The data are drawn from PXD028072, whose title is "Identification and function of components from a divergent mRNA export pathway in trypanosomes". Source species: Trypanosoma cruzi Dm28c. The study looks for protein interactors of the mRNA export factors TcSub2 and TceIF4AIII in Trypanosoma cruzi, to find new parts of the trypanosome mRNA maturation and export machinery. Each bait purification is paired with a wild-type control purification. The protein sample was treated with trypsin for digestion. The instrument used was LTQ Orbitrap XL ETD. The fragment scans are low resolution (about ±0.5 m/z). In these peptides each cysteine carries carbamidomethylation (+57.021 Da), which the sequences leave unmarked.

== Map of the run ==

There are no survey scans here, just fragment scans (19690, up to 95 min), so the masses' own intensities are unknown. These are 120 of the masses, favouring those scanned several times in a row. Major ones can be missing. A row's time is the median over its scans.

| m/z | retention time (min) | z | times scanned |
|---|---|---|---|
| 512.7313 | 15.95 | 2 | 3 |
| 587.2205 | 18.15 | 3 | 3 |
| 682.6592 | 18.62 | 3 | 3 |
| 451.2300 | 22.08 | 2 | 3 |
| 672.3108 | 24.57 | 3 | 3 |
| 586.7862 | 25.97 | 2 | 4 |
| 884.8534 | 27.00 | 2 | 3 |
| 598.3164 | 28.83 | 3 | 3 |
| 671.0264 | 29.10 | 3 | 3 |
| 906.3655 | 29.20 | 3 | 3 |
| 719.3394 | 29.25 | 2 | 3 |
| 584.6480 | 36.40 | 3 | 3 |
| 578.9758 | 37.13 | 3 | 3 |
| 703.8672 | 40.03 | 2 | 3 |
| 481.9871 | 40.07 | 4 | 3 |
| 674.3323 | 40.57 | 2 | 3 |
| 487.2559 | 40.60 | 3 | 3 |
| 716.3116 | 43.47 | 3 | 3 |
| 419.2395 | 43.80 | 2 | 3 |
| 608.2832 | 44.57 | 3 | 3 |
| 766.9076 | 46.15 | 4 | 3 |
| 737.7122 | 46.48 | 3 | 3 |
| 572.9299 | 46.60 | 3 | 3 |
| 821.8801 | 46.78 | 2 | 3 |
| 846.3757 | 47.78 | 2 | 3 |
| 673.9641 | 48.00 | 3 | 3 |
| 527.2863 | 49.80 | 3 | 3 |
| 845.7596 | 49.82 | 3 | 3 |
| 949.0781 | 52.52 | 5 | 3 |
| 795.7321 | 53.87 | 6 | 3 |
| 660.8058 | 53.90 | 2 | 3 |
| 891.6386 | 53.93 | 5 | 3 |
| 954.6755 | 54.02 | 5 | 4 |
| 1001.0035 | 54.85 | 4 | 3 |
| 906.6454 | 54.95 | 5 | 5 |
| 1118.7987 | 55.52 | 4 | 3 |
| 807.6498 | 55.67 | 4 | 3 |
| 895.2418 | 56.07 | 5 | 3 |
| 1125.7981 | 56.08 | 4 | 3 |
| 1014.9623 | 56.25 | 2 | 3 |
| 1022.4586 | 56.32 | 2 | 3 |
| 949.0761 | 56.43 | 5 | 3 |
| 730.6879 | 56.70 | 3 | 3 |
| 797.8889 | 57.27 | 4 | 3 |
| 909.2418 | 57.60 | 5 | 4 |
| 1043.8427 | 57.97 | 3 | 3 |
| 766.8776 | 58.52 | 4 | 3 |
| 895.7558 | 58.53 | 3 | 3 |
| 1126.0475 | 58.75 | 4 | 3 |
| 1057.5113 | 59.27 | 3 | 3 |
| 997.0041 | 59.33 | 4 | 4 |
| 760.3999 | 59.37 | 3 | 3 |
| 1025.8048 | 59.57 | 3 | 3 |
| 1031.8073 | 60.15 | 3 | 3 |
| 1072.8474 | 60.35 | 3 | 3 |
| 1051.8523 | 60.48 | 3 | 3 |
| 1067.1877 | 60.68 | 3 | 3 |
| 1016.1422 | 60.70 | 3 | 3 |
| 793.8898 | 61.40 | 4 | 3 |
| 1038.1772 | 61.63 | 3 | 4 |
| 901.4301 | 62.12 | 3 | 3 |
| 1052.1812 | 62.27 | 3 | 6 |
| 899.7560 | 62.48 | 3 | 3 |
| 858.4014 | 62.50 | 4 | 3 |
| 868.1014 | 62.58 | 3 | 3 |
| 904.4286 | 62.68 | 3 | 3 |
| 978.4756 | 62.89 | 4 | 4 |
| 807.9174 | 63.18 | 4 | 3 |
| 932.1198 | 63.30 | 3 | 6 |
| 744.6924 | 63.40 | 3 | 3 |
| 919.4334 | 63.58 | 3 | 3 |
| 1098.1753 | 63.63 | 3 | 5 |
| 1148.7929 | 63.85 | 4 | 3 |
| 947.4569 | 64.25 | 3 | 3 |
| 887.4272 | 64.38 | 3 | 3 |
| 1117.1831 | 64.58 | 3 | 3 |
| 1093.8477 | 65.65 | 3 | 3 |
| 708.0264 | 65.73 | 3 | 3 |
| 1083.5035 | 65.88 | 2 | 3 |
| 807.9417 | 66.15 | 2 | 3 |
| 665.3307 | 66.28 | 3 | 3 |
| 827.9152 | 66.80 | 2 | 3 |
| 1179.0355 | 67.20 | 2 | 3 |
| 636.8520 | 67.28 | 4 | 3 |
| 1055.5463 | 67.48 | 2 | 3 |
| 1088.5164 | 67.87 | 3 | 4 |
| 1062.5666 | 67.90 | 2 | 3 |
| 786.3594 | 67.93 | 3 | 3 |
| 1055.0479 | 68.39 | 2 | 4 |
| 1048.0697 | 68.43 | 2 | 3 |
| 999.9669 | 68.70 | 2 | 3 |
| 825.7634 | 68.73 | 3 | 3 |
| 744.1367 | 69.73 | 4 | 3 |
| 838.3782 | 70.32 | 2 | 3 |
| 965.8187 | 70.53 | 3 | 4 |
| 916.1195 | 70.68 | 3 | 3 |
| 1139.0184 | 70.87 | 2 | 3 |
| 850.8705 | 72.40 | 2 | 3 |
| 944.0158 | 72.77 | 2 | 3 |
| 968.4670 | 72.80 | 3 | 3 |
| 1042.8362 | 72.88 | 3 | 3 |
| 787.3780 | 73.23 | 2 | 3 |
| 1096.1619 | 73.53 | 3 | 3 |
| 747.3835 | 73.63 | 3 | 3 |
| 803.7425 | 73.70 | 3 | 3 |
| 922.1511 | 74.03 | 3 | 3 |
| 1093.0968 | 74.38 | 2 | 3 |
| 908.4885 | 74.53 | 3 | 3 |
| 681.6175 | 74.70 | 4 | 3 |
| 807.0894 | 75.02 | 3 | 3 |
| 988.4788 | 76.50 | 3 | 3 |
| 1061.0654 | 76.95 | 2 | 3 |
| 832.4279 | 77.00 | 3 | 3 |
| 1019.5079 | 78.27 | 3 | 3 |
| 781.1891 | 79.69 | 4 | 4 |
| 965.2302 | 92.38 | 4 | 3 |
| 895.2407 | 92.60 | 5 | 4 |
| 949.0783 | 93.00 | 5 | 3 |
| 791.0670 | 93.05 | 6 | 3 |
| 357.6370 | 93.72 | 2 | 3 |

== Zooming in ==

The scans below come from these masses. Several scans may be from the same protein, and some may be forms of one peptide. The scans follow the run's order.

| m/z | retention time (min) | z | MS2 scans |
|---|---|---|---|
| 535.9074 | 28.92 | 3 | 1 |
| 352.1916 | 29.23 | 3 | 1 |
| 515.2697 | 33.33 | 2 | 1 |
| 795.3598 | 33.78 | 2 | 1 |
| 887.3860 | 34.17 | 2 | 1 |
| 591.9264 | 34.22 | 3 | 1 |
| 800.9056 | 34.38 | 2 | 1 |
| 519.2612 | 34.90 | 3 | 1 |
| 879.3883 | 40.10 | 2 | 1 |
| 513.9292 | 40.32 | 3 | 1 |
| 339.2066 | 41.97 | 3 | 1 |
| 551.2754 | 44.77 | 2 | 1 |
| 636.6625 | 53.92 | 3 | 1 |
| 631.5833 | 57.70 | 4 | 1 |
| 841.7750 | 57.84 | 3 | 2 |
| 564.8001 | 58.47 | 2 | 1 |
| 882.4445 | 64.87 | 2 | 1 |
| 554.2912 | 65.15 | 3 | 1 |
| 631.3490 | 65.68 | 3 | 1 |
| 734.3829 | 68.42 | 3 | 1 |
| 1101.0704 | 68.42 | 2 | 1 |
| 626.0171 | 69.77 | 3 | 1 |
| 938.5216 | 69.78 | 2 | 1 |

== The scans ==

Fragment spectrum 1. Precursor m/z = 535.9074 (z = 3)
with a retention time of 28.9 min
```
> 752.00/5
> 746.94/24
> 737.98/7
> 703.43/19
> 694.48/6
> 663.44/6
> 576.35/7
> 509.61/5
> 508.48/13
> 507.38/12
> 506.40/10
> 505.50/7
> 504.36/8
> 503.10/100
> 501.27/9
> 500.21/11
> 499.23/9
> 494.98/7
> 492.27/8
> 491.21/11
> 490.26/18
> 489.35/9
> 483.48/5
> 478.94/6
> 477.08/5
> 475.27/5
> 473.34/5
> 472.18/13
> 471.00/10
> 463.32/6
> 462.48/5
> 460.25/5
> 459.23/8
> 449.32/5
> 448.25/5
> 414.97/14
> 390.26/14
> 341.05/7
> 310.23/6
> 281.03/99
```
Peak labels:
m/z 390.26: y4
m/z 472.18: b9^2
m/z 576.35: y5
m/z 663.44: y6
m/z 703.43: y13^2
m/z 746.94: y14^2
Proposed sequence: LSGM[Oxidation]NHSAESWGTGR (very likely)
Protein: 60S ribosomal protein L4 (TCDM_04279, V5BH60)

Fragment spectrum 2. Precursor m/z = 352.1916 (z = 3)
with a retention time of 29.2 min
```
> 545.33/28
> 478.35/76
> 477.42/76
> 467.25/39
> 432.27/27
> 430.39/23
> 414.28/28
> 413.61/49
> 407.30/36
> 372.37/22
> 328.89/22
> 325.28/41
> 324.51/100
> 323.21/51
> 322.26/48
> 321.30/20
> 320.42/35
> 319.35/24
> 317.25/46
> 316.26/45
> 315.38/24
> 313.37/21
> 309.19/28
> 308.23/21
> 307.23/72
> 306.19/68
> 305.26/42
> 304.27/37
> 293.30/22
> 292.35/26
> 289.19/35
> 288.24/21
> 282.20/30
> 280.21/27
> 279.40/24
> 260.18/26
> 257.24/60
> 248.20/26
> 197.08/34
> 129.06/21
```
Peak labels:
m/z 129.06: y1-H2O
m/z 260.18: y2
m/z 280.21: b5-H2O^2
m/z 289.19: b5^2
m/z 313.37: y5^2
m/z 324.51: b6^2
m/z 407.30: y3
m/z 413.61: y7^2
m/z 430.39: b4
m/z 477.42: y8^2
m/z 478.35: y4
Proposed sequence: TKEAM[Oxidation]AFLK (near certain)
Protein: 60S ribosomal protein L4 (TCDM_04279, V5BH60)

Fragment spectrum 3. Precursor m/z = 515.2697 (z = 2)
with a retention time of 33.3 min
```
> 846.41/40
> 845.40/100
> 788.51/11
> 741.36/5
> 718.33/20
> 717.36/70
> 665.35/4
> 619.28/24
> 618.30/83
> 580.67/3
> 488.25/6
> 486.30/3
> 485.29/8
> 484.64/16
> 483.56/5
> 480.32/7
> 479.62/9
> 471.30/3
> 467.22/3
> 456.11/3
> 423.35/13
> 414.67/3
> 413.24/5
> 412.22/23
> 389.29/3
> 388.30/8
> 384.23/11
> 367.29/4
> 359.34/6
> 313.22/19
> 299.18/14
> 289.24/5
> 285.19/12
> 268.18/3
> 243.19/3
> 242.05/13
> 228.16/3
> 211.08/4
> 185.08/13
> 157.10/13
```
Peak labels:
m/z 157.10: a2 or y1-H2O
m/z 185.08: b2
m/z 242.05: b3
m/z 285.19: a4
m/z 289.24: y2
m/z 313.22: b4
m/z 359.34: y6^2
m/z 384.23: a5
m/z 388.30: y3
m/z 389.29: y3 iso1
m/z 412.22: b5
m/z 413.24: b5 iso1
m/z 423.35: y8^2
m/z 479.62: y9^2
m/z 485.29: y4-H2O
m/z 618.30: y5
m/z 619.28: y5 iso1
m/z 717.36: y6
m/z 718.33: y6 iso1
m/z 741.36: b8
m/z 788.51: y7
m/z 845.40: y8
m/z 846.41: y8 iso1
Proposed sequence: AIGAVDDVNR (near certain)
Protein: 60S ribosomal protein L4 (TCDM_04279, V5BH60)

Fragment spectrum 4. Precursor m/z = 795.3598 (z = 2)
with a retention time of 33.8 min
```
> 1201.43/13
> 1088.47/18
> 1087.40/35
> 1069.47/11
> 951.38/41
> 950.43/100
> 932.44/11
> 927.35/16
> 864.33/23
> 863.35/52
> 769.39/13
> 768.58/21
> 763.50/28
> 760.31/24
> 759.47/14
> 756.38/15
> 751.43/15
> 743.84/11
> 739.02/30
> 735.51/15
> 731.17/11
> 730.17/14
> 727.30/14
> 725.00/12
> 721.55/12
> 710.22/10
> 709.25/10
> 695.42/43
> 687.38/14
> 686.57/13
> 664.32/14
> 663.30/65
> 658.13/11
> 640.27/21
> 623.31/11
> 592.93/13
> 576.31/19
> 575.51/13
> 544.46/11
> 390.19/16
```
Against scan 1, this peptide measures about 16.00 Da lighter. Recurring here: scan 1's y4, y5 and y6. Moved by the same mass, divided by the ion's charge: scan 1's y13^2 to 695.42, y14^2 to 739.02.
Peak labels:
m/z 390.19: y4
m/z 544.46: y10^2
m/z 576.31: y5
m/z 623.31: b6-NH3
m/z 640.27: b6
m/z 663.30: y6
m/z 664.32: y6 iso1
m/z 695.42: y13^2
m/z 709.25: b7-H2O
m/z 727.30: b7
m/z 739.02: y14^2
m/z 863.35: y8
m/z 864.33: y8 iso1
m/z 927.35: b9
m/z 932.44: y9-H2O
m/z 950.43: y9
m/z 951.38: y9 iso1
m/z 1069.47: y10-H2O
m/z 1087.40: y10
m/z 1088.47: y10 iso1
m/z 1201.43: y11
Proposed sequence: LSGMNHSAESWGTGR (near certain)
Protein: 60S ribosomal protein L4 (TCDM_04279, V5BH60)

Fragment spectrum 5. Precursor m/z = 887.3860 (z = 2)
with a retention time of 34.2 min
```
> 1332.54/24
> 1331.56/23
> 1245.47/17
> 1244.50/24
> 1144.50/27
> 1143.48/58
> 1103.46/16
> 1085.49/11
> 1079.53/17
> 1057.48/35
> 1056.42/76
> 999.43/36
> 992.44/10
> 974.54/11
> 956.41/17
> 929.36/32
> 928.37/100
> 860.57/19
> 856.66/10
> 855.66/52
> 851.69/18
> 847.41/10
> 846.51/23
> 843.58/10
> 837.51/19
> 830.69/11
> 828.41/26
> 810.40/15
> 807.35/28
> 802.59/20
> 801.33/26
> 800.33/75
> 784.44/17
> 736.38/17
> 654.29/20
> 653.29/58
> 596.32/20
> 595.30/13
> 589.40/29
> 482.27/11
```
Peak labels:
m/z 482.27: y3
m/z 596.32: y4
m/z 653.29: y5
m/z 654.29: y5 iso1
m/z 800.33: y6
m/z 801.33: y6 iso1
m/z 802.59: y17^2
m/z 828.41: b11-H2O
m/z 846.51: b11
m/z 847.41: b11 iso1
m/z 928.37: y8
m/z 929.36: y8 iso1
m/z 956.41: b13-H2O
m/z 974.54: b13
m/z 999.43: y9
m/z 1056.42: y10
m/z 1057.48: y10 iso1
m/z 1103.46: b14-H2O
m/z 1143.48: y11
m/z 1144.50: y11 iso1
m/z 1244.50: y12
m/z 1245.47: y12 iso1
m/z 1331.56: y13
Proposed sequence: IGGGGTSTSGAGAFGNM[Oxidation]CR (near certain)
Protein: 60S ribosomal protein L4 (TCDM_04279, V5BH60)

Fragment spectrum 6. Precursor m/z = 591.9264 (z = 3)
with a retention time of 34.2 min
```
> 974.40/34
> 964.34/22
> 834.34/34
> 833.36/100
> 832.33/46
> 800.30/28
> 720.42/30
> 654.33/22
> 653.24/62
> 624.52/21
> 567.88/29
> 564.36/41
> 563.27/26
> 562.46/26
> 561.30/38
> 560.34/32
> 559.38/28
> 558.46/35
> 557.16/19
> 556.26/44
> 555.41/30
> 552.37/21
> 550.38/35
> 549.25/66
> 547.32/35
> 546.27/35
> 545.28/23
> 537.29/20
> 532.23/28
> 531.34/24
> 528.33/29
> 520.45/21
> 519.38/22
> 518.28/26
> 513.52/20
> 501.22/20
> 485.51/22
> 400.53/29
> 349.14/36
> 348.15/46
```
Same neutral mass as scan 5, in a different charge state and at about the same time. The peaks in common include scan 5's b13, y5 and y6.
Peak labels:
m/z 552.37: b14-H2O^2
m/z 561.30: b14^2
m/z 653.24: y5
m/z 654.33: y5 iso1
m/z 720.42: b17^2
m/z 800.30: y6
m/z 974.40: b13
Proposed sequence: IGGGGTSTSGAGAFGNM[Oxidation]CR (toss-up)
Protein: 60S ribosomal protein L4 (TCDM_04279, V5BH60), if the peptide is right

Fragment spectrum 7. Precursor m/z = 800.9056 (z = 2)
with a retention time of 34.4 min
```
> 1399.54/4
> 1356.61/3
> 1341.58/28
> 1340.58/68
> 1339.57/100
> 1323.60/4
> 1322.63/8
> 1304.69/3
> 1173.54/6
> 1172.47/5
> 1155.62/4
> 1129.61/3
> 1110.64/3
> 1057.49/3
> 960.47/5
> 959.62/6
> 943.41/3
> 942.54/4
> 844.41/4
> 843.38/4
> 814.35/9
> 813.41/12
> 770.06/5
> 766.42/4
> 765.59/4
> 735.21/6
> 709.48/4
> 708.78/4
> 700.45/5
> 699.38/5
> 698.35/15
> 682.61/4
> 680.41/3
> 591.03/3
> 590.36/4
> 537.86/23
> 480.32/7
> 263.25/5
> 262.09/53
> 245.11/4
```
Relative to scan 3, this peptide measures about 571.27 Da heavier. Moved by the same mass, divided by the ion's charge: that scan's y3 to 959.62 (y8 here), y8^2 to 708.78 (y13^2 here), y9^2 to 765.59 (y14^2 here).
Peak labels:
m/z 245.11: y2-NH3
m/z 262.09: y2
m/z 480.32: y8^2
m/z 537.86: y9^2
m/z 590.36: y5
m/z 680.41: y12^2
m/z 708.78: y13^2
m/z 765.59: y14^2
m/z 843.38: y7-NH3
m/z 942.54: y8-NH3
m/z 959.62: y8
m/z 1057.49: y9-NH3
m/z 1110.64: b11
m/z 1172.47: y10-NH3
m/z 1322.63: b13-NH3
m/z 1323.60: b13-NH3 iso1
m/z 1339.57: b13
m/z 1340.58: b13 iso1
m/z 1399.54: y13-NH3
Proposed sequence: AIGAVDDVNRVNDSR (near certain)
Protein: 60S ribosomal protein L4 (TCDM_04279, V5BH60)

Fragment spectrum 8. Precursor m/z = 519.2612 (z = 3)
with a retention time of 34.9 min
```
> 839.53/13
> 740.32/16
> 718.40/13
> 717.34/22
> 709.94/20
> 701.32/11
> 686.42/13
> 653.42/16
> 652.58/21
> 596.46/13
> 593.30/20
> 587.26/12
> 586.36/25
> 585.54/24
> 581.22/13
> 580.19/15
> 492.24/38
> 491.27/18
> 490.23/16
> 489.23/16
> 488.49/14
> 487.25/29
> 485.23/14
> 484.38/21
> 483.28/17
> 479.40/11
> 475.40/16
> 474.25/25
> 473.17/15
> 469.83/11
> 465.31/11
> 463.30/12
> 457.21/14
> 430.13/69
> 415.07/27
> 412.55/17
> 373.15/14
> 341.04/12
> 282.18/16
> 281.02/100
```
Peak labels:
m/z 465.31: b4
m/z 479.40: y4
m/z 580.19: y5
m/z 593.30: b5
m/z 652.58: y11^2
m/z 709.94: y12^2
m/z 717.34: y6
m/z 718.40: y6 iso1
m/z 740.32: b6
m/z 839.53: b7
Proposed sequence: HDIVQFVHTNM[Oxidation]AK (near certain)
Protein: 60S ribosomal protein L4 (TCDM_04279, V5BH60)

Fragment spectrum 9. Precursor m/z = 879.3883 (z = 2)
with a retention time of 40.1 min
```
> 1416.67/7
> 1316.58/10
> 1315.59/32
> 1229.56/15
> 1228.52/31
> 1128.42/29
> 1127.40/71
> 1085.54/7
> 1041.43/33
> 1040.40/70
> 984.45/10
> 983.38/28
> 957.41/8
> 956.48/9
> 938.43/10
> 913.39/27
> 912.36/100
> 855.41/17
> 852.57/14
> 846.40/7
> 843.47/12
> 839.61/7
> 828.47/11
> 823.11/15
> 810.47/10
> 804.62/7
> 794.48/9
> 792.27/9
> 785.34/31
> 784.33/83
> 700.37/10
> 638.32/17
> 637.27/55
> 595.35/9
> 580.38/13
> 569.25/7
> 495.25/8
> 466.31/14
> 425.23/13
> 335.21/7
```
Compared with scan 5, the neutral mass is about 16.00 Da lighter. The peaks in common include scan 5's b11. Shifted by that mass: that scan's y3 to 466.31, y4 to 580.38, y5 to 637.27, y6 to 784.33, y8 to 912.36.
Peak labels:
m/z 335.21: y2
m/z 425.23: b6-H2O
m/z 466.31: y3
m/z 580.38: y4
m/z 637.27: y5
m/z 638.32: y5 iso1
m/z 700.37: b9-H2O
m/z 784.33: y6
m/z 785.34: y6 iso1
m/z 794.48: y17^2
m/z 823.11: y18^2
m/z 828.47: b11-H2O
m/z 846.40: b11
m/z 855.41: y7
m/z 912.36: y8
m/z 913.39: y8 iso1
m/z 956.48: b13-H2O
m/z 983.38: y9
m/z 984.45: y9 iso1
m/z 1040.40: y10
m/z 1041.43: y10 iso1
m/z 1127.40: y11
m/z 1128.42: y11 iso1
m/z 1228.52: y12
m/z 1229.56: y12 iso1
m/z 1315.59: y13
m/z 1316.58: y13 iso1
m/z 1416.67: y14
Proposed sequence: IGGGGTSTSGAGAFGNMCR (near certain)
Protein: 60S ribosomal protein L4 (TCDM_04279, V5BH60)

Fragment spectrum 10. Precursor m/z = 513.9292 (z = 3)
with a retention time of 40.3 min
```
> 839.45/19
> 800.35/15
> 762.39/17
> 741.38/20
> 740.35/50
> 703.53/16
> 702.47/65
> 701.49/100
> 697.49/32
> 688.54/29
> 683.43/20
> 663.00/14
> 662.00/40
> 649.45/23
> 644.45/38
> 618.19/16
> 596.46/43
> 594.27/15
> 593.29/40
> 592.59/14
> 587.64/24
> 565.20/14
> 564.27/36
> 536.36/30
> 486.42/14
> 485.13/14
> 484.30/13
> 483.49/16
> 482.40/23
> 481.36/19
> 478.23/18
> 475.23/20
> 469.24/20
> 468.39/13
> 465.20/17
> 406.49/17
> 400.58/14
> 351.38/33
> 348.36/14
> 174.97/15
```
Compared with scan 8, the neutral mass is about 16.00 Da lighter. Recurring here: that scan's b4, b5, b6 and b7. Shifted by that mass, divided by the ion's charge: that scan's y5 to 564.27, y11^2 to 644.45.
Peak labels:
m/z 351.38: y6^2
m/z 400.58: y7^2
m/z 465.20: b4
m/z 468.39: y12^3
m/z 564.27: y5
m/z 565.20: y5 iso1
m/z 593.29: b5
m/z 594.27: b5 iso1
m/z 596.46: b10^2
m/z 644.45: y11^2
m/z 662.00: b11^2
m/z 688.54: b12-H2O^2
m/z 697.49: b12^2
m/z 740.35: b6
m/z 741.38: b6 iso1
m/z 800.35: y7
m/z 839.45: b7
Proposed sequence: HDIVQFVHTNMAK (near certain)
Protein: 60S ribosomal protein L4 (TCDM_04279, V5BH60)

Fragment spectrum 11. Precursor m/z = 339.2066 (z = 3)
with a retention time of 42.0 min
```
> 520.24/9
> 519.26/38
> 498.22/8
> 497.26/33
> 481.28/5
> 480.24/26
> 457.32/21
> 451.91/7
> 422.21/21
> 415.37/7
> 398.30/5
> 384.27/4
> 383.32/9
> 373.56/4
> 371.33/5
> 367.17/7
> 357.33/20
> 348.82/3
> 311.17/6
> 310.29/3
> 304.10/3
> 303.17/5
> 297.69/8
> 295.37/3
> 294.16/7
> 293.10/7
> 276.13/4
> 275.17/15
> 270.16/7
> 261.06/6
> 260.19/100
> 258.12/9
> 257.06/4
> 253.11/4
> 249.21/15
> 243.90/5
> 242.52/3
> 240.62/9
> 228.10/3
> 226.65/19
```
Peak labels:
m/z 240.62: b4-NH3^2 or b4-H2O^2
m/z 249.21: b4^2
m/z 253.11: b2-NH3
m/z 258.12: y2-NH3
m/z 260.19: y4^2
m/z 270.16: b2
m/z 275.17: y2
m/z 383.32: b3
m/z 422.21: y3
m/z 480.24: b4-NH3
m/z 481.28: b4-NH3 iso1
m/z 497.26: b4
m/z 498.22: b4 iso1
m/z 519.26: y4
m/z 520.24: y4 iso1
Proposed sequence: LRLNPFQK (near certain)
Protein: 60S ribosomal protein L4 (TCDM_04279, V5BH60)

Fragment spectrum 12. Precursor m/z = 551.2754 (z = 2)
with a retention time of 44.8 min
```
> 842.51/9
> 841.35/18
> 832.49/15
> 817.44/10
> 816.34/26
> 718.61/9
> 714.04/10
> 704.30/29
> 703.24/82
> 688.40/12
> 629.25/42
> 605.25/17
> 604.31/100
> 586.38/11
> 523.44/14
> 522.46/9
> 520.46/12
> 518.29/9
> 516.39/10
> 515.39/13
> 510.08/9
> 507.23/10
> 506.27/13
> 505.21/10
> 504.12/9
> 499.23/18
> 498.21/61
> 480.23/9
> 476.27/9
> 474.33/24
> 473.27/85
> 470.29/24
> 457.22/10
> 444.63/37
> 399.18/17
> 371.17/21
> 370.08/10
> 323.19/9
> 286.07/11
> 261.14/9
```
Peak labels:
m/z 261.14: y2
m/z 286.07: b3
m/z 371.17: a4
m/z 399.18: b4
m/z 473.27: y4
m/z 480.23: b5-H2O
m/z 498.21: b5
m/z 499.23: b5 iso1
m/z 604.31: y5
m/z 605.25: y5 iso1
m/z 629.25: b6
m/z 703.24: y6
m/z 704.30: y6 iso1
m/z 816.34: y7
m/z 817.44: y7 iso1
m/z 841.35: b8
m/z 842.51: b8 iso1
Proposed sequence: GPMLVMPDNK (near certain)
Protein: 60S ribosomal protein L4 (TCDM_04279, V5BH60)

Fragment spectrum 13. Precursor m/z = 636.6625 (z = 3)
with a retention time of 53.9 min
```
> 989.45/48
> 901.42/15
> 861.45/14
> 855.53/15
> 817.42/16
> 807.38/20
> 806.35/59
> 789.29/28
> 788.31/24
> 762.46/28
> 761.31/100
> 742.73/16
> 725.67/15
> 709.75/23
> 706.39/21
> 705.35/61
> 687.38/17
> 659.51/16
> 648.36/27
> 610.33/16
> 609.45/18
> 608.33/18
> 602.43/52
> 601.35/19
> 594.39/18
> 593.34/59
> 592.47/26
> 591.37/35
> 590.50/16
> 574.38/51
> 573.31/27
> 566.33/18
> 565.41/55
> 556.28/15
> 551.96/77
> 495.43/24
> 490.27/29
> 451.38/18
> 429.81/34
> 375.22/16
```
Peak labels:
m/z 375.22: y3
m/z 429.81: b8^2
m/z 451.38: y8-H2O^2
m/z 490.27: y4
m/z 495.43: b9^2
m/z 551.96: b10^2
m/z 573.31: y5-H2O
m/z 574.38: y10^2
m/z 591.37: y5
m/z 593.34: b5
m/z 594.39: b5 iso1
m/z 602.43: b11^2
m/z 659.51: b12^2
m/z 687.38: y6-H2O
m/z 705.35: y6
m/z 706.39: y6 iso1
m/z 709.75: b13^2
m/z 761.31: b7
m/z 762.46: b7 iso1
m/z 788.31: y14^2 or y7-H2O
m/z 806.35: y7
m/z 807.38: y7 iso1
m/z 989.45: b9
Proposed sequence: KGFM[Oxidation]LPAPMLTNTDVTR (near certain)
Protein: 60S ribosomal protein L4 (TCDM_04279, V5BH60)

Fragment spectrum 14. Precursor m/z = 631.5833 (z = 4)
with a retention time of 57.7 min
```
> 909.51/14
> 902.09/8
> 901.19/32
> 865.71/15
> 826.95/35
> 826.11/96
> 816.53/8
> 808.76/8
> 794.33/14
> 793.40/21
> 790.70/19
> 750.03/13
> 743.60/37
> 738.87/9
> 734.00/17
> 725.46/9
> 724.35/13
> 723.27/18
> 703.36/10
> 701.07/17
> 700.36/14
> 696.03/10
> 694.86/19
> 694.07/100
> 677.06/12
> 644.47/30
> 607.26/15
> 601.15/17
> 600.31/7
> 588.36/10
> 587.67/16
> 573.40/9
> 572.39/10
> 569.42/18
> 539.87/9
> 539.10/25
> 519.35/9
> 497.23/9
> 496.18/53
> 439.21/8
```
Peak labels:
m/z 439.21: y3
m/z 496.18: y4
m/z 497.23: y4 iso1
m/z 569.42: y10^2
m/z 587.67: b11^2
m/z 607.26: y5-NH3
m/z 644.47: b12^2
m/z 694.07: b13^2
m/z 723.27: y6
m/z 743.60: b14^2
m/z 865.71: b16^2
m/z 901.19: b17^2
m/z 909.51: y8
Proposed sequence: GHKIENVAEVPLVVEDAVQGYEK (near certain)
Protein: 60S ribosomal protein L4 (TCDM_04279, V5BH60)

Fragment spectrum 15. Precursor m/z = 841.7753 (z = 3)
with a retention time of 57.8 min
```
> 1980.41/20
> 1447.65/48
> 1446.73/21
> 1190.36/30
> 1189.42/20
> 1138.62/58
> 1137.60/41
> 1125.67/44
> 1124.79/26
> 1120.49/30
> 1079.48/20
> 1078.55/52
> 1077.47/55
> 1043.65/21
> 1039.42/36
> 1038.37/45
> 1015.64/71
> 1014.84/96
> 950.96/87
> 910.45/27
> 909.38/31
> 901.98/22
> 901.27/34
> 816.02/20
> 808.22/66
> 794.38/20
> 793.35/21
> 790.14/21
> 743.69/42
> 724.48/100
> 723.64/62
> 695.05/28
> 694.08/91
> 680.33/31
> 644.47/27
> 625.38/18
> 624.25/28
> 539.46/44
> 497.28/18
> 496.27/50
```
Same neutral mass as scan 14, at another charge and at about the same time. Recurring here: scan 14's b12^2, b13^2, b14^2, b17^2, y4 and y8.
Peak labels:
m/z 496.27: y4
m/z 497.28: y4 iso1
m/z 539.46: b10^2
m/z 624.25: y5
m/z 644.47: b12^2
m/z 694.08: b13^2
m/z 723.64: y13^2 or y6
m/z 743.69: b14^2
m/z 793.35: b22^3
m/z 808.22: b15^2
m/z 901.27: b17^2
m/z 909.38: y8
m/z 950.96: b18^2
m/z 1014.84: b19^2
m/z 1038.37: y9
m/z 1039.42: y9 iso1
m/z 1077.47: b10
m/z 1124.79: b21^2
m/z 1137.60: y10
m/z 1189.42: b22^2
m/z 1446.73: y13
Proposed sequence: GHKIENVAEVPLVVEDAVQGYEK (near certain)
Protein: 60S ribosomal protein L4 (TCDM_04279, V5BH60)

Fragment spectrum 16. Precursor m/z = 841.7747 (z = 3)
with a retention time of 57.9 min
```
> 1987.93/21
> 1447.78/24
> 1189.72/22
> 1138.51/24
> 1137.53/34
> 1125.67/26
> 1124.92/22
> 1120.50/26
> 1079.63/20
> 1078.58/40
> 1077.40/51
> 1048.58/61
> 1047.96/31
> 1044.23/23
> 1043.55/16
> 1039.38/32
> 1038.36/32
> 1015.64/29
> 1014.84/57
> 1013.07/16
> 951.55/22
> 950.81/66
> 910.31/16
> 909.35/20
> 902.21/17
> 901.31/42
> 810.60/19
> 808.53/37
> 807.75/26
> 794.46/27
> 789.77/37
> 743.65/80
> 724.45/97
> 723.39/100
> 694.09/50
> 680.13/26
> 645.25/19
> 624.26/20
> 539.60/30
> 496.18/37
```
Same precursor as scan 15 and at about the same time. The peaks in common include that scan's b18^2, b19^2, b21^2, y4, y5, y8, y9 and y10.
Peak labels:
m/z 496.18: y4
m/z 539.60: b10^2
m/z 624.26: y5
m/z 694.09: b13^2
m/z 723.39: y6
m/z 743.65: b14^2
m/z 794.46: y7
m/z 807.75: b15^2
m/z 901.31: b17^2
m/z 909.35: y8
m/z 950.81: b18^2
m/z 1014.84: b19^2
m/z 1038.36: y9
m/z 1043.55: b20^2
m/z 1044.23: y19^2
m/z 1077.40: b10
m/z 1078.58: b10 iso1
m/z 1120.50: y10-NH3
m/z 1124.92: b21^2
m/z 1137.53: y10
m/z 1138.51: y10 iso1
Proposed sequence: GHKIENVAEVPLVVEDAVQGYEK (near certain)
Protein: 60S ribosomal protein L4 (TCDM_04279, V5BH60)

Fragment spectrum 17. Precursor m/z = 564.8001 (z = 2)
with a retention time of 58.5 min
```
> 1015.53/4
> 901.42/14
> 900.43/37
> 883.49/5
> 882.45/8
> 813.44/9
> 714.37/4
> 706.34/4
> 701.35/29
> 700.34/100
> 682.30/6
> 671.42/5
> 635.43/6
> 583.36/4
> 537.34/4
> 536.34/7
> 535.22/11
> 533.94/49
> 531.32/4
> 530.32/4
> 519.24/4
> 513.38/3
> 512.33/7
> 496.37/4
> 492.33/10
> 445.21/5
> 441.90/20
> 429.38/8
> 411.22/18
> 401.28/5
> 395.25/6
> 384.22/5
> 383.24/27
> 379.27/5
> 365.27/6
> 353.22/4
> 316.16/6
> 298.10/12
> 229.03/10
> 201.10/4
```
Peak labels:
m/z 201.10: a2
m/z 229.03: b2
m/z 298.10: b3-H2O
m/z 316.16: b3
m/z 395.25: y3
m/z 401.28: a4
m/z 411.22: b4-H2O
m/z 429.38: b4
m/z 441.90: y8-H2O^2
m/z 496.37: y4
m/z 535.22: y5-H2O
m/z 682.30: y6-H2O
m/z 700.34: y6
m/z 701.35: y6 iso1
m/z 706.34: a7
m/z 813.44: y7
m/z 882.45: y8-H2O
m/z 900.43: y8
m/z 901.42: y8 iso1
m/z 1015.53: y9
Proposed sequence: LDSIFGTFTK (near certain)
Protein: 60S ribosomal protein L4 (TCDM_04279, V5BH60)

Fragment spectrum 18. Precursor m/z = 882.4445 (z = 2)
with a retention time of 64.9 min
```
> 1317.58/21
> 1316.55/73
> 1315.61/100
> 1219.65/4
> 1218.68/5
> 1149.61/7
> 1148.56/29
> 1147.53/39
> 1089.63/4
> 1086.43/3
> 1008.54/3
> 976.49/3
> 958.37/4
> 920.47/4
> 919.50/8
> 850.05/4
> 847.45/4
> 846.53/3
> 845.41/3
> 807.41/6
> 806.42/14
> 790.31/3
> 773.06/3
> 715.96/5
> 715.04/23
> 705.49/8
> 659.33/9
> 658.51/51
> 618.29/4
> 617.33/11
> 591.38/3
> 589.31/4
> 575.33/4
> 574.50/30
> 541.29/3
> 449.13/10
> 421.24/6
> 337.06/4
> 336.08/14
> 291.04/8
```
Relative to scan 13, the neutral mass is about 144.09 Da lighter. The peaks in common include that scan's y5, y6, y7 and y10^2. Shifted by that mass: that scan's b5 to 449.13 (b4 here), b7 to 617.33 (b6 here), b9 to 845.41 (b8 here).
Peak labels:
m/z 336.08: b3
m/z 421.24: a4
m/z 449.13: b4
m/z 574.50: y10^2
m/z 589.31: a6
m/z 591.38: y5
m/z 617.33: b6
m/z 618.29: b6 iso1
m/z 658.51: y12^2
m/z 705.49: y6
m/z 715.04: y13^2
m/z 806.42: y7
m/z 807.41: y7 iso1
m/z 845.41: b8
m/z 919.50: y8
m/z 920.47: y8 iso1
m/z 958.37: b9
m/z 1147.53: y10
m/z 1148.56: y10 iso1
m/z 1218.68: y11
m/z 1219.65: y11 iso1
m/z 1315.61: y12
m/z 1316.55: y12 iso1
Proposed sequence: GFMLPAPMLTNTDVTR (near certain)
Protein: 60S ribosomal protein L4 (TCDM_04279, V5BH60)

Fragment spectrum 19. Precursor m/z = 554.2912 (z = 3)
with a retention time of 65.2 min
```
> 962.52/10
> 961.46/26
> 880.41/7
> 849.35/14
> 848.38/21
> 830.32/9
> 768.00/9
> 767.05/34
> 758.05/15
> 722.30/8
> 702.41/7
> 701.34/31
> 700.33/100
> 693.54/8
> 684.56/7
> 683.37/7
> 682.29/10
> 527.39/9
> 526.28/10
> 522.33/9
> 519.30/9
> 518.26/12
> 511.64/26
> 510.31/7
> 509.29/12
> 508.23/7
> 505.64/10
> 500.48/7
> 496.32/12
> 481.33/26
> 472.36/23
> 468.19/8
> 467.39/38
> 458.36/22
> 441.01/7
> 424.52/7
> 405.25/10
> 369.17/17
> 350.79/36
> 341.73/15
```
Compared with scan 17, this peptide measures about 532.27 Da heavier. The peaks in common include that scan's y4 and y6. Moved by the same mass: scan 17's b3 to 848.38 (b8 here), b4 to 961.46 (b9 here).
Peak labels:
m/z 350.79: y6^2
m/z 405.25: b4
m/z 472.36: b9-H2O^2
m/z 481.33: b9^2
m/z 496.32: y4
m/z 508.23: y9^2
m/z 511.64: y13^3
m/z 682.29: y6-H2O
m/z 693.54: y12^2
m/z 700.33: y6
m/z 701.34: y6 iso1
m/z 758.05: b14^2 or y13-H2O^2
m/z 767.05: y13^2
m/z 848.38: b8
m/z 849.35: b8 iso1
m/z 961.46: b9
m/z 962.52: b9 iso1
Proposed sequence: GAFEKLDSIFGTFTK (near certain)
Protein: 60S ribosomal protein L4 (TCDM_04279, V5BH60)

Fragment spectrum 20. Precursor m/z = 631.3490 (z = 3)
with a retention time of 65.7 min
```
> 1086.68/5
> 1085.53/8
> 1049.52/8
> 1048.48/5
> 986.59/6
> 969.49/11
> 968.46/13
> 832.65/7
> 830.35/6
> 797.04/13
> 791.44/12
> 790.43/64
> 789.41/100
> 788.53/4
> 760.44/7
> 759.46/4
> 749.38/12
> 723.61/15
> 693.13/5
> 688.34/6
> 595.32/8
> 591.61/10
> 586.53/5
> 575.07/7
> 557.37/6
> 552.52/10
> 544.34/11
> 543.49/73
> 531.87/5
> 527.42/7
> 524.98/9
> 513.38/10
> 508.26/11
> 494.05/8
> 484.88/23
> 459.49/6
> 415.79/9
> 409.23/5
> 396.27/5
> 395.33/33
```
Peak labels:
m/z 395.33: y7^2
m/z 409.23: y3
m/z 415.79: b9^2
m/z 459.49: b10^2
m/z 494.05: b11-H2O^2
m/z 508.26: y4
m/z 531.87: y10^2
m/z 543.49: b12-H2O^2
m/z 552.52: b12^2
m/z 557.37: b6-H2O
m/z 688.34: b7
m/z 693.13: b15^2
m/z 759.46: b8
m/z 789.41: y7
m/z 790.43: y7 iso1
m/z 830.35: b9
m/z 986.59: b11-H2O
m/z 1085.53: b12-H2O
m/z 1086.68: b12-H2O iso1
Proposed sequence: FAVVSALAASSVPALVM[Oxidation]SR (very likely)
Protein: 60S ribosomal protein L4 (TCDM_04279, V5BH60)

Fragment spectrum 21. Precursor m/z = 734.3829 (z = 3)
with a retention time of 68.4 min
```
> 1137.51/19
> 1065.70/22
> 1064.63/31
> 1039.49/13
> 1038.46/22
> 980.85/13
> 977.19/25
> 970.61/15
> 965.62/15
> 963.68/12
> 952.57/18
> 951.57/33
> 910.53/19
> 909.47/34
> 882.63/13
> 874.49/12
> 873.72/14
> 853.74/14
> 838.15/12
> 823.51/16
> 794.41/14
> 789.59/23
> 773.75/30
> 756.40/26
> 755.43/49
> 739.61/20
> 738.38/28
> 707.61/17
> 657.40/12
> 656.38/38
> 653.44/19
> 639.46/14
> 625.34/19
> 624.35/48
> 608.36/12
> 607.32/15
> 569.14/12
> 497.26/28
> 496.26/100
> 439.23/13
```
Compared with scan 16, the neutral mass is about 322.18 Da lighter. Recurring here: scan 16's y4, y5, y7, y8, y9 and y10. Shifted by that mass, divided by the ion's charge: scan 16's b10 to 755.43 (b7 here), b18^2 to 789.59 (b15^2 here), b19^2 to 853.74 (b16^2 here), b21^2 to 963.68 (b18^2 here).
Peak labels:
m/z 439.23: y3
m/z 496.26: y4
m/z 497.26: y4 iso1
m/z 607.32: y5-NH3
m/z 624.35: y5
m/z 625.34: y5 iso1
m/z 656.38: b6
m/z 657.40: b6 iso1
m/z 738.38: b7-NH3
m/z 755.43: b7
m/z 756.40: b7 iso1
m/z 773.75: y14^2
m/z 789.59: b15^2
m/z 794.41: y7
m/z 838.15: y15^2
m/z 853.74: b16^2
m/z 873.72: y16^2
m/z 909.47: y8
m/z 910.53: y8 iso1
m/z 963.68: b18^2
m/z 965.62: b9
m/z 1038.46: y9
m/z 1039.49: y9 iso1
m/z 1064.63: b10
m/z 1065.70: b10 iso1
m/z 1137.51: y10
Proposed sequence: IENVAEVPLVVEDAVQGYEK (near certain)
Protein: 60S ribosomal protein L4 (TCDM_04279, V5BH60)

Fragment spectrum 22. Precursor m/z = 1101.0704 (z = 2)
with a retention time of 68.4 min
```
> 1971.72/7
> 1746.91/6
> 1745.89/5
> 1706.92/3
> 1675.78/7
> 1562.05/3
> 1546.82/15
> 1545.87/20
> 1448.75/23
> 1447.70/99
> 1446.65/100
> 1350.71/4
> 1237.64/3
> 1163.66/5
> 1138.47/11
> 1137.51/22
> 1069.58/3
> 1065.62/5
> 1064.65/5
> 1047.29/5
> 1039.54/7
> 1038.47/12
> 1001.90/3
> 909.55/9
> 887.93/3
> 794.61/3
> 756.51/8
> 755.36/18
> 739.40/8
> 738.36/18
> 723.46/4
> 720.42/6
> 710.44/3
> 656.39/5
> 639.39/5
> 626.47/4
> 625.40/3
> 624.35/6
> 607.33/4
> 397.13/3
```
The same neutral mass as scan 21, in a different charge state and at about the same time. The peaks in common include scan 21's b6, b7, b10, y5, y7, y8, y9 and y10.
Peak labels:
m/z 607.33: y5-NH3
m/z 624.35: y5
m/z 625.40: y5 iso1
m/z 639.39: b6-NH3
m/z 656.39: b6
m/z 723.46: y6
m/z 738.36: b7-NH3
m/z 739.40: b7-NH3 iso1
m/z 755.36: b7
m/z 756.51: b7 iso1
m/z 794.61: y7
m/z 909.55: y8
m/z 1038.47: y9
m/z 1039.54: y9 iso1
m/z 1064.65: b10
m/z 1137.51: y10
m/z 1138.47: y10 iso1
m/z 1163.66: b11
m/z 1446.65: y13
m/z 1447.70: y13 iso1
m/z 1545.87: y14
m/z 1546.82: y14 iso1
Proposed sequence: IENVAEVPLVVEDAVQGYEK (very likely)
Protein: 60S ribosomal protein L4 (TCDM_04279, V5BH60)

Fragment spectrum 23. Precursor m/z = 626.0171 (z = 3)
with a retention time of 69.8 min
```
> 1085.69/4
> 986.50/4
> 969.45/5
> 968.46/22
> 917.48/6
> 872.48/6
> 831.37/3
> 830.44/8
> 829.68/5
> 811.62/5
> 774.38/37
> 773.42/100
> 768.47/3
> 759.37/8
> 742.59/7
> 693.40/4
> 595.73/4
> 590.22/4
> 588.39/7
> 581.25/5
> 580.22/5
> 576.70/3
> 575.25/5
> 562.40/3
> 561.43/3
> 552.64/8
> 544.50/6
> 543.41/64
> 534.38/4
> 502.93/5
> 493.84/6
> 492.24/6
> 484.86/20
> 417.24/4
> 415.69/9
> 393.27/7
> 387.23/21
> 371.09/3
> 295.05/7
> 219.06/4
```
Against scan 20, the neutral mass is about 16.00 Da lighter. Recurring here: scan 20's b8, b9, b9^2 and b12^2. Shifted by that mass, divided by the ion's charge: scan 20's y3 to 393.27, y4 to 492.24, y7 to 773.42, y7^2 to 387.23.
Peak labels:
m/z 219.06: b2
m/z 387.23: y7^2
m/z 393.27: y3
m/z 415.69: b9^2
m/z 417.24: b4
m/z 492.24: y4
m/z 493.84: b11-H2O^2
m/z 502.93: b11^2
m/z 543.41: b12-H2O^2
m/z 552.64: b12^2
m/z 575.25: b6
m/z 588.39: y5-NH3
m/z 742.59: b16^2
m/z 759.37: b8
m/z 773.42: y7
m/z 774.38: y7 iso1
m/z 829.68: y17^2
m/z 830.44: b9
m/z 831.37: b9 iso1
m/z 872.48: y8
m/z 917.48: b10
m/z 986.50: b11-H2O
Proposed sequence: FAVVSALAASSVPALVMSR (near certain)
Protein: 60S ribosomal protein L4 (TCDM_04279, V5BH60)

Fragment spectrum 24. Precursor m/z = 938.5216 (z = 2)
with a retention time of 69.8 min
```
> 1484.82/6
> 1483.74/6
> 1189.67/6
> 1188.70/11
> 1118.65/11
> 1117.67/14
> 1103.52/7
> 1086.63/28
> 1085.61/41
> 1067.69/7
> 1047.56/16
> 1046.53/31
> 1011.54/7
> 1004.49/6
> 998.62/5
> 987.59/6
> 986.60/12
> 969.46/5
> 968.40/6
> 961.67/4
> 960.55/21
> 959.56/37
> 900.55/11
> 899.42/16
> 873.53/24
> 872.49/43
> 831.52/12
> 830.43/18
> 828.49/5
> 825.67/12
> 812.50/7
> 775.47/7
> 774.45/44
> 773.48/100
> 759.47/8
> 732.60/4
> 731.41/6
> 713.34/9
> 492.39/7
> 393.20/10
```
The same neutral mass as scan 23, at another charge and at about the same time. The peaks in common include scan 23's b8, b9, y3, y4, y7 and y8.
Peak labels:
m/z 393.20: y3
m/z 492.39: y4
m/z 731.41: a8
m/z 759.47: b8
m/z 773.48: y7
m/z 774.45: y7 iso1
m/z 812.50: b9-H2O
m/z 830.43: b9
m/z 831.52: b9 iso1
m/z 872.49: y8
m/z 873.53: y8 iso1
m/z 899.42: b10-H2O
m/z 900.55: b10-H2O iso1
m/z 959.56: y9
m/z 960.55: y9 iso1
m/z 986.60: b11-H2O
m/z 1004.49: b11
m/z 1046.53: y10
m/z 1047.56: y10 iso1
m/z 1085.61: b12-H2O
m/z 1086.63: b12-H2O iso1
m/z 1103.52: b12
m/z 1117.67: y11
m/z 1118.65: y11 iso1
m/z 1188.70: y12
m/z 1189.67: y12 iso1
m/z 1483.74: b16
m/z 1484.82: b16 iso1
Proposed sequence: FAVVSALAASSVPALVMSR (very likely)
Protein: 60S ribosomal protein L4 (TCDM_04279, V5BH60)

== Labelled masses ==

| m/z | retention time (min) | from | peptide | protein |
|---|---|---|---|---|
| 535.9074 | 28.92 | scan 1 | LSGM[Oxidation]NHSAESWGTGR | 60S ribosomal protein L4 (V5BH60) |
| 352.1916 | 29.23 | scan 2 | TKEAM[Oxidation]AFLK | 60S ribosomal protein L4 (V5BH60) |
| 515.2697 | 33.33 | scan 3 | AIGAVDDVNR | 60S ribosomal protein L4 (V5BH60) |
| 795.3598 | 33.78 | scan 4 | LSGMNHSAESWGTGR | 60S ribosomal protein L4 (V5BH60) |
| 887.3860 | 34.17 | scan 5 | IGGGGTSTSGAGAFGNM[Oxidation]CR | 60S ribosomal protein L4 (V5BH60) |
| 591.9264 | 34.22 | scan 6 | IGGGGTSTSGAGAFGNM[Oxidation]CR (uncertain) | 60S ribosomal protein L4 (V5BH60), if the peptide is right |
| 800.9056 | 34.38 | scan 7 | AIGAVDDVNRVNDSR | 60S ribosomal protein L4 (V5BH60) |
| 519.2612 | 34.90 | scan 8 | HDIVQFVHTNM[Oxidation]AK | 60S ribosomal protein L4 (V5BH60) |
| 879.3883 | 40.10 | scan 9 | IGGGGTSTSGAGAFGNMCR | 60S ribosomal protein L4 (V5BH60) |
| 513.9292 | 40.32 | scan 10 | HDIVQFVHTNMAK | 60S ribosomal protein L4 (V5BH60) |
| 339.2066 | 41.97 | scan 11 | LRLNPFQK | 60S ribosomal protein L4 (V5BH60) |
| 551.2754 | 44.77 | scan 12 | GPMLVMPDNK | 60S ribosomal protein L4 (V5BH60) |
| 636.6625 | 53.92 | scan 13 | KGFM[Oxidation]LPAPMLTNTDVTR | 60S ribosomal protein L4 (V5BH60) |
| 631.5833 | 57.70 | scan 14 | GHKIENVAEVPLVVEDAVQGYEK | 60S ribosomal protein L4 (V5BH60) |
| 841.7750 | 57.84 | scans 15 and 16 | GHKIENVAEVPLVVEDAVQGYEK | 60S ribosomal protein L4 (V5BH60) |
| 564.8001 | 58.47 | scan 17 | LDSIFGTFTK | 60S ribosomal protein L4 (V5BH60) |
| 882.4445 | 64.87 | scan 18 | GFMLPAPMLTNTDVTR | 60S ribosomal protein L4 (V5BH60) |
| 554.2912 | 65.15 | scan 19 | GAFEKLDSIFGTFTK | 60S ribosomal protein L4 (V5BH60) |
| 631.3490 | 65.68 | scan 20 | FAVVSALAASSVPALVM[Oxidation]SR | 60S ribosomal protein L4 (V5BH60) |
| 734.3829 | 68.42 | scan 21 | IENVAEVPLVVEDAVQGYEK | 60S ribosomal protein L4 (V5BH60) |
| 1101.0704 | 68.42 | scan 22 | IENVAEVPLVVEDAVQGYEK | 60S ribosomal protein L4 (V5BH60) |
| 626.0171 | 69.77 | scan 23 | FAVVSALAASSVPALVMSR | 60S ribosomal protein L4 (V5BH60) |
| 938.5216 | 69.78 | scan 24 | FAVVSALAASSVPALVMSR | 60S ribosomal protein L4 (V5BH60) |

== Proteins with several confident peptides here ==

- Scans 1, 2, 3, 4, 5, 7, 8, 9, 10, 11, 12, 13, 14, 15, 16, 17, 18, 19, 20, 21, 22, 23 and 24: 15 peptides of 60S ribosomal protein L4 (TCDM_04279, V5BH60). These scans cover residues 92-104, 115-129, 137-155, 180-245, 264-273, 312-326, 332-348 and 386-393 of its 433 residues. Scan 6 may belong here too.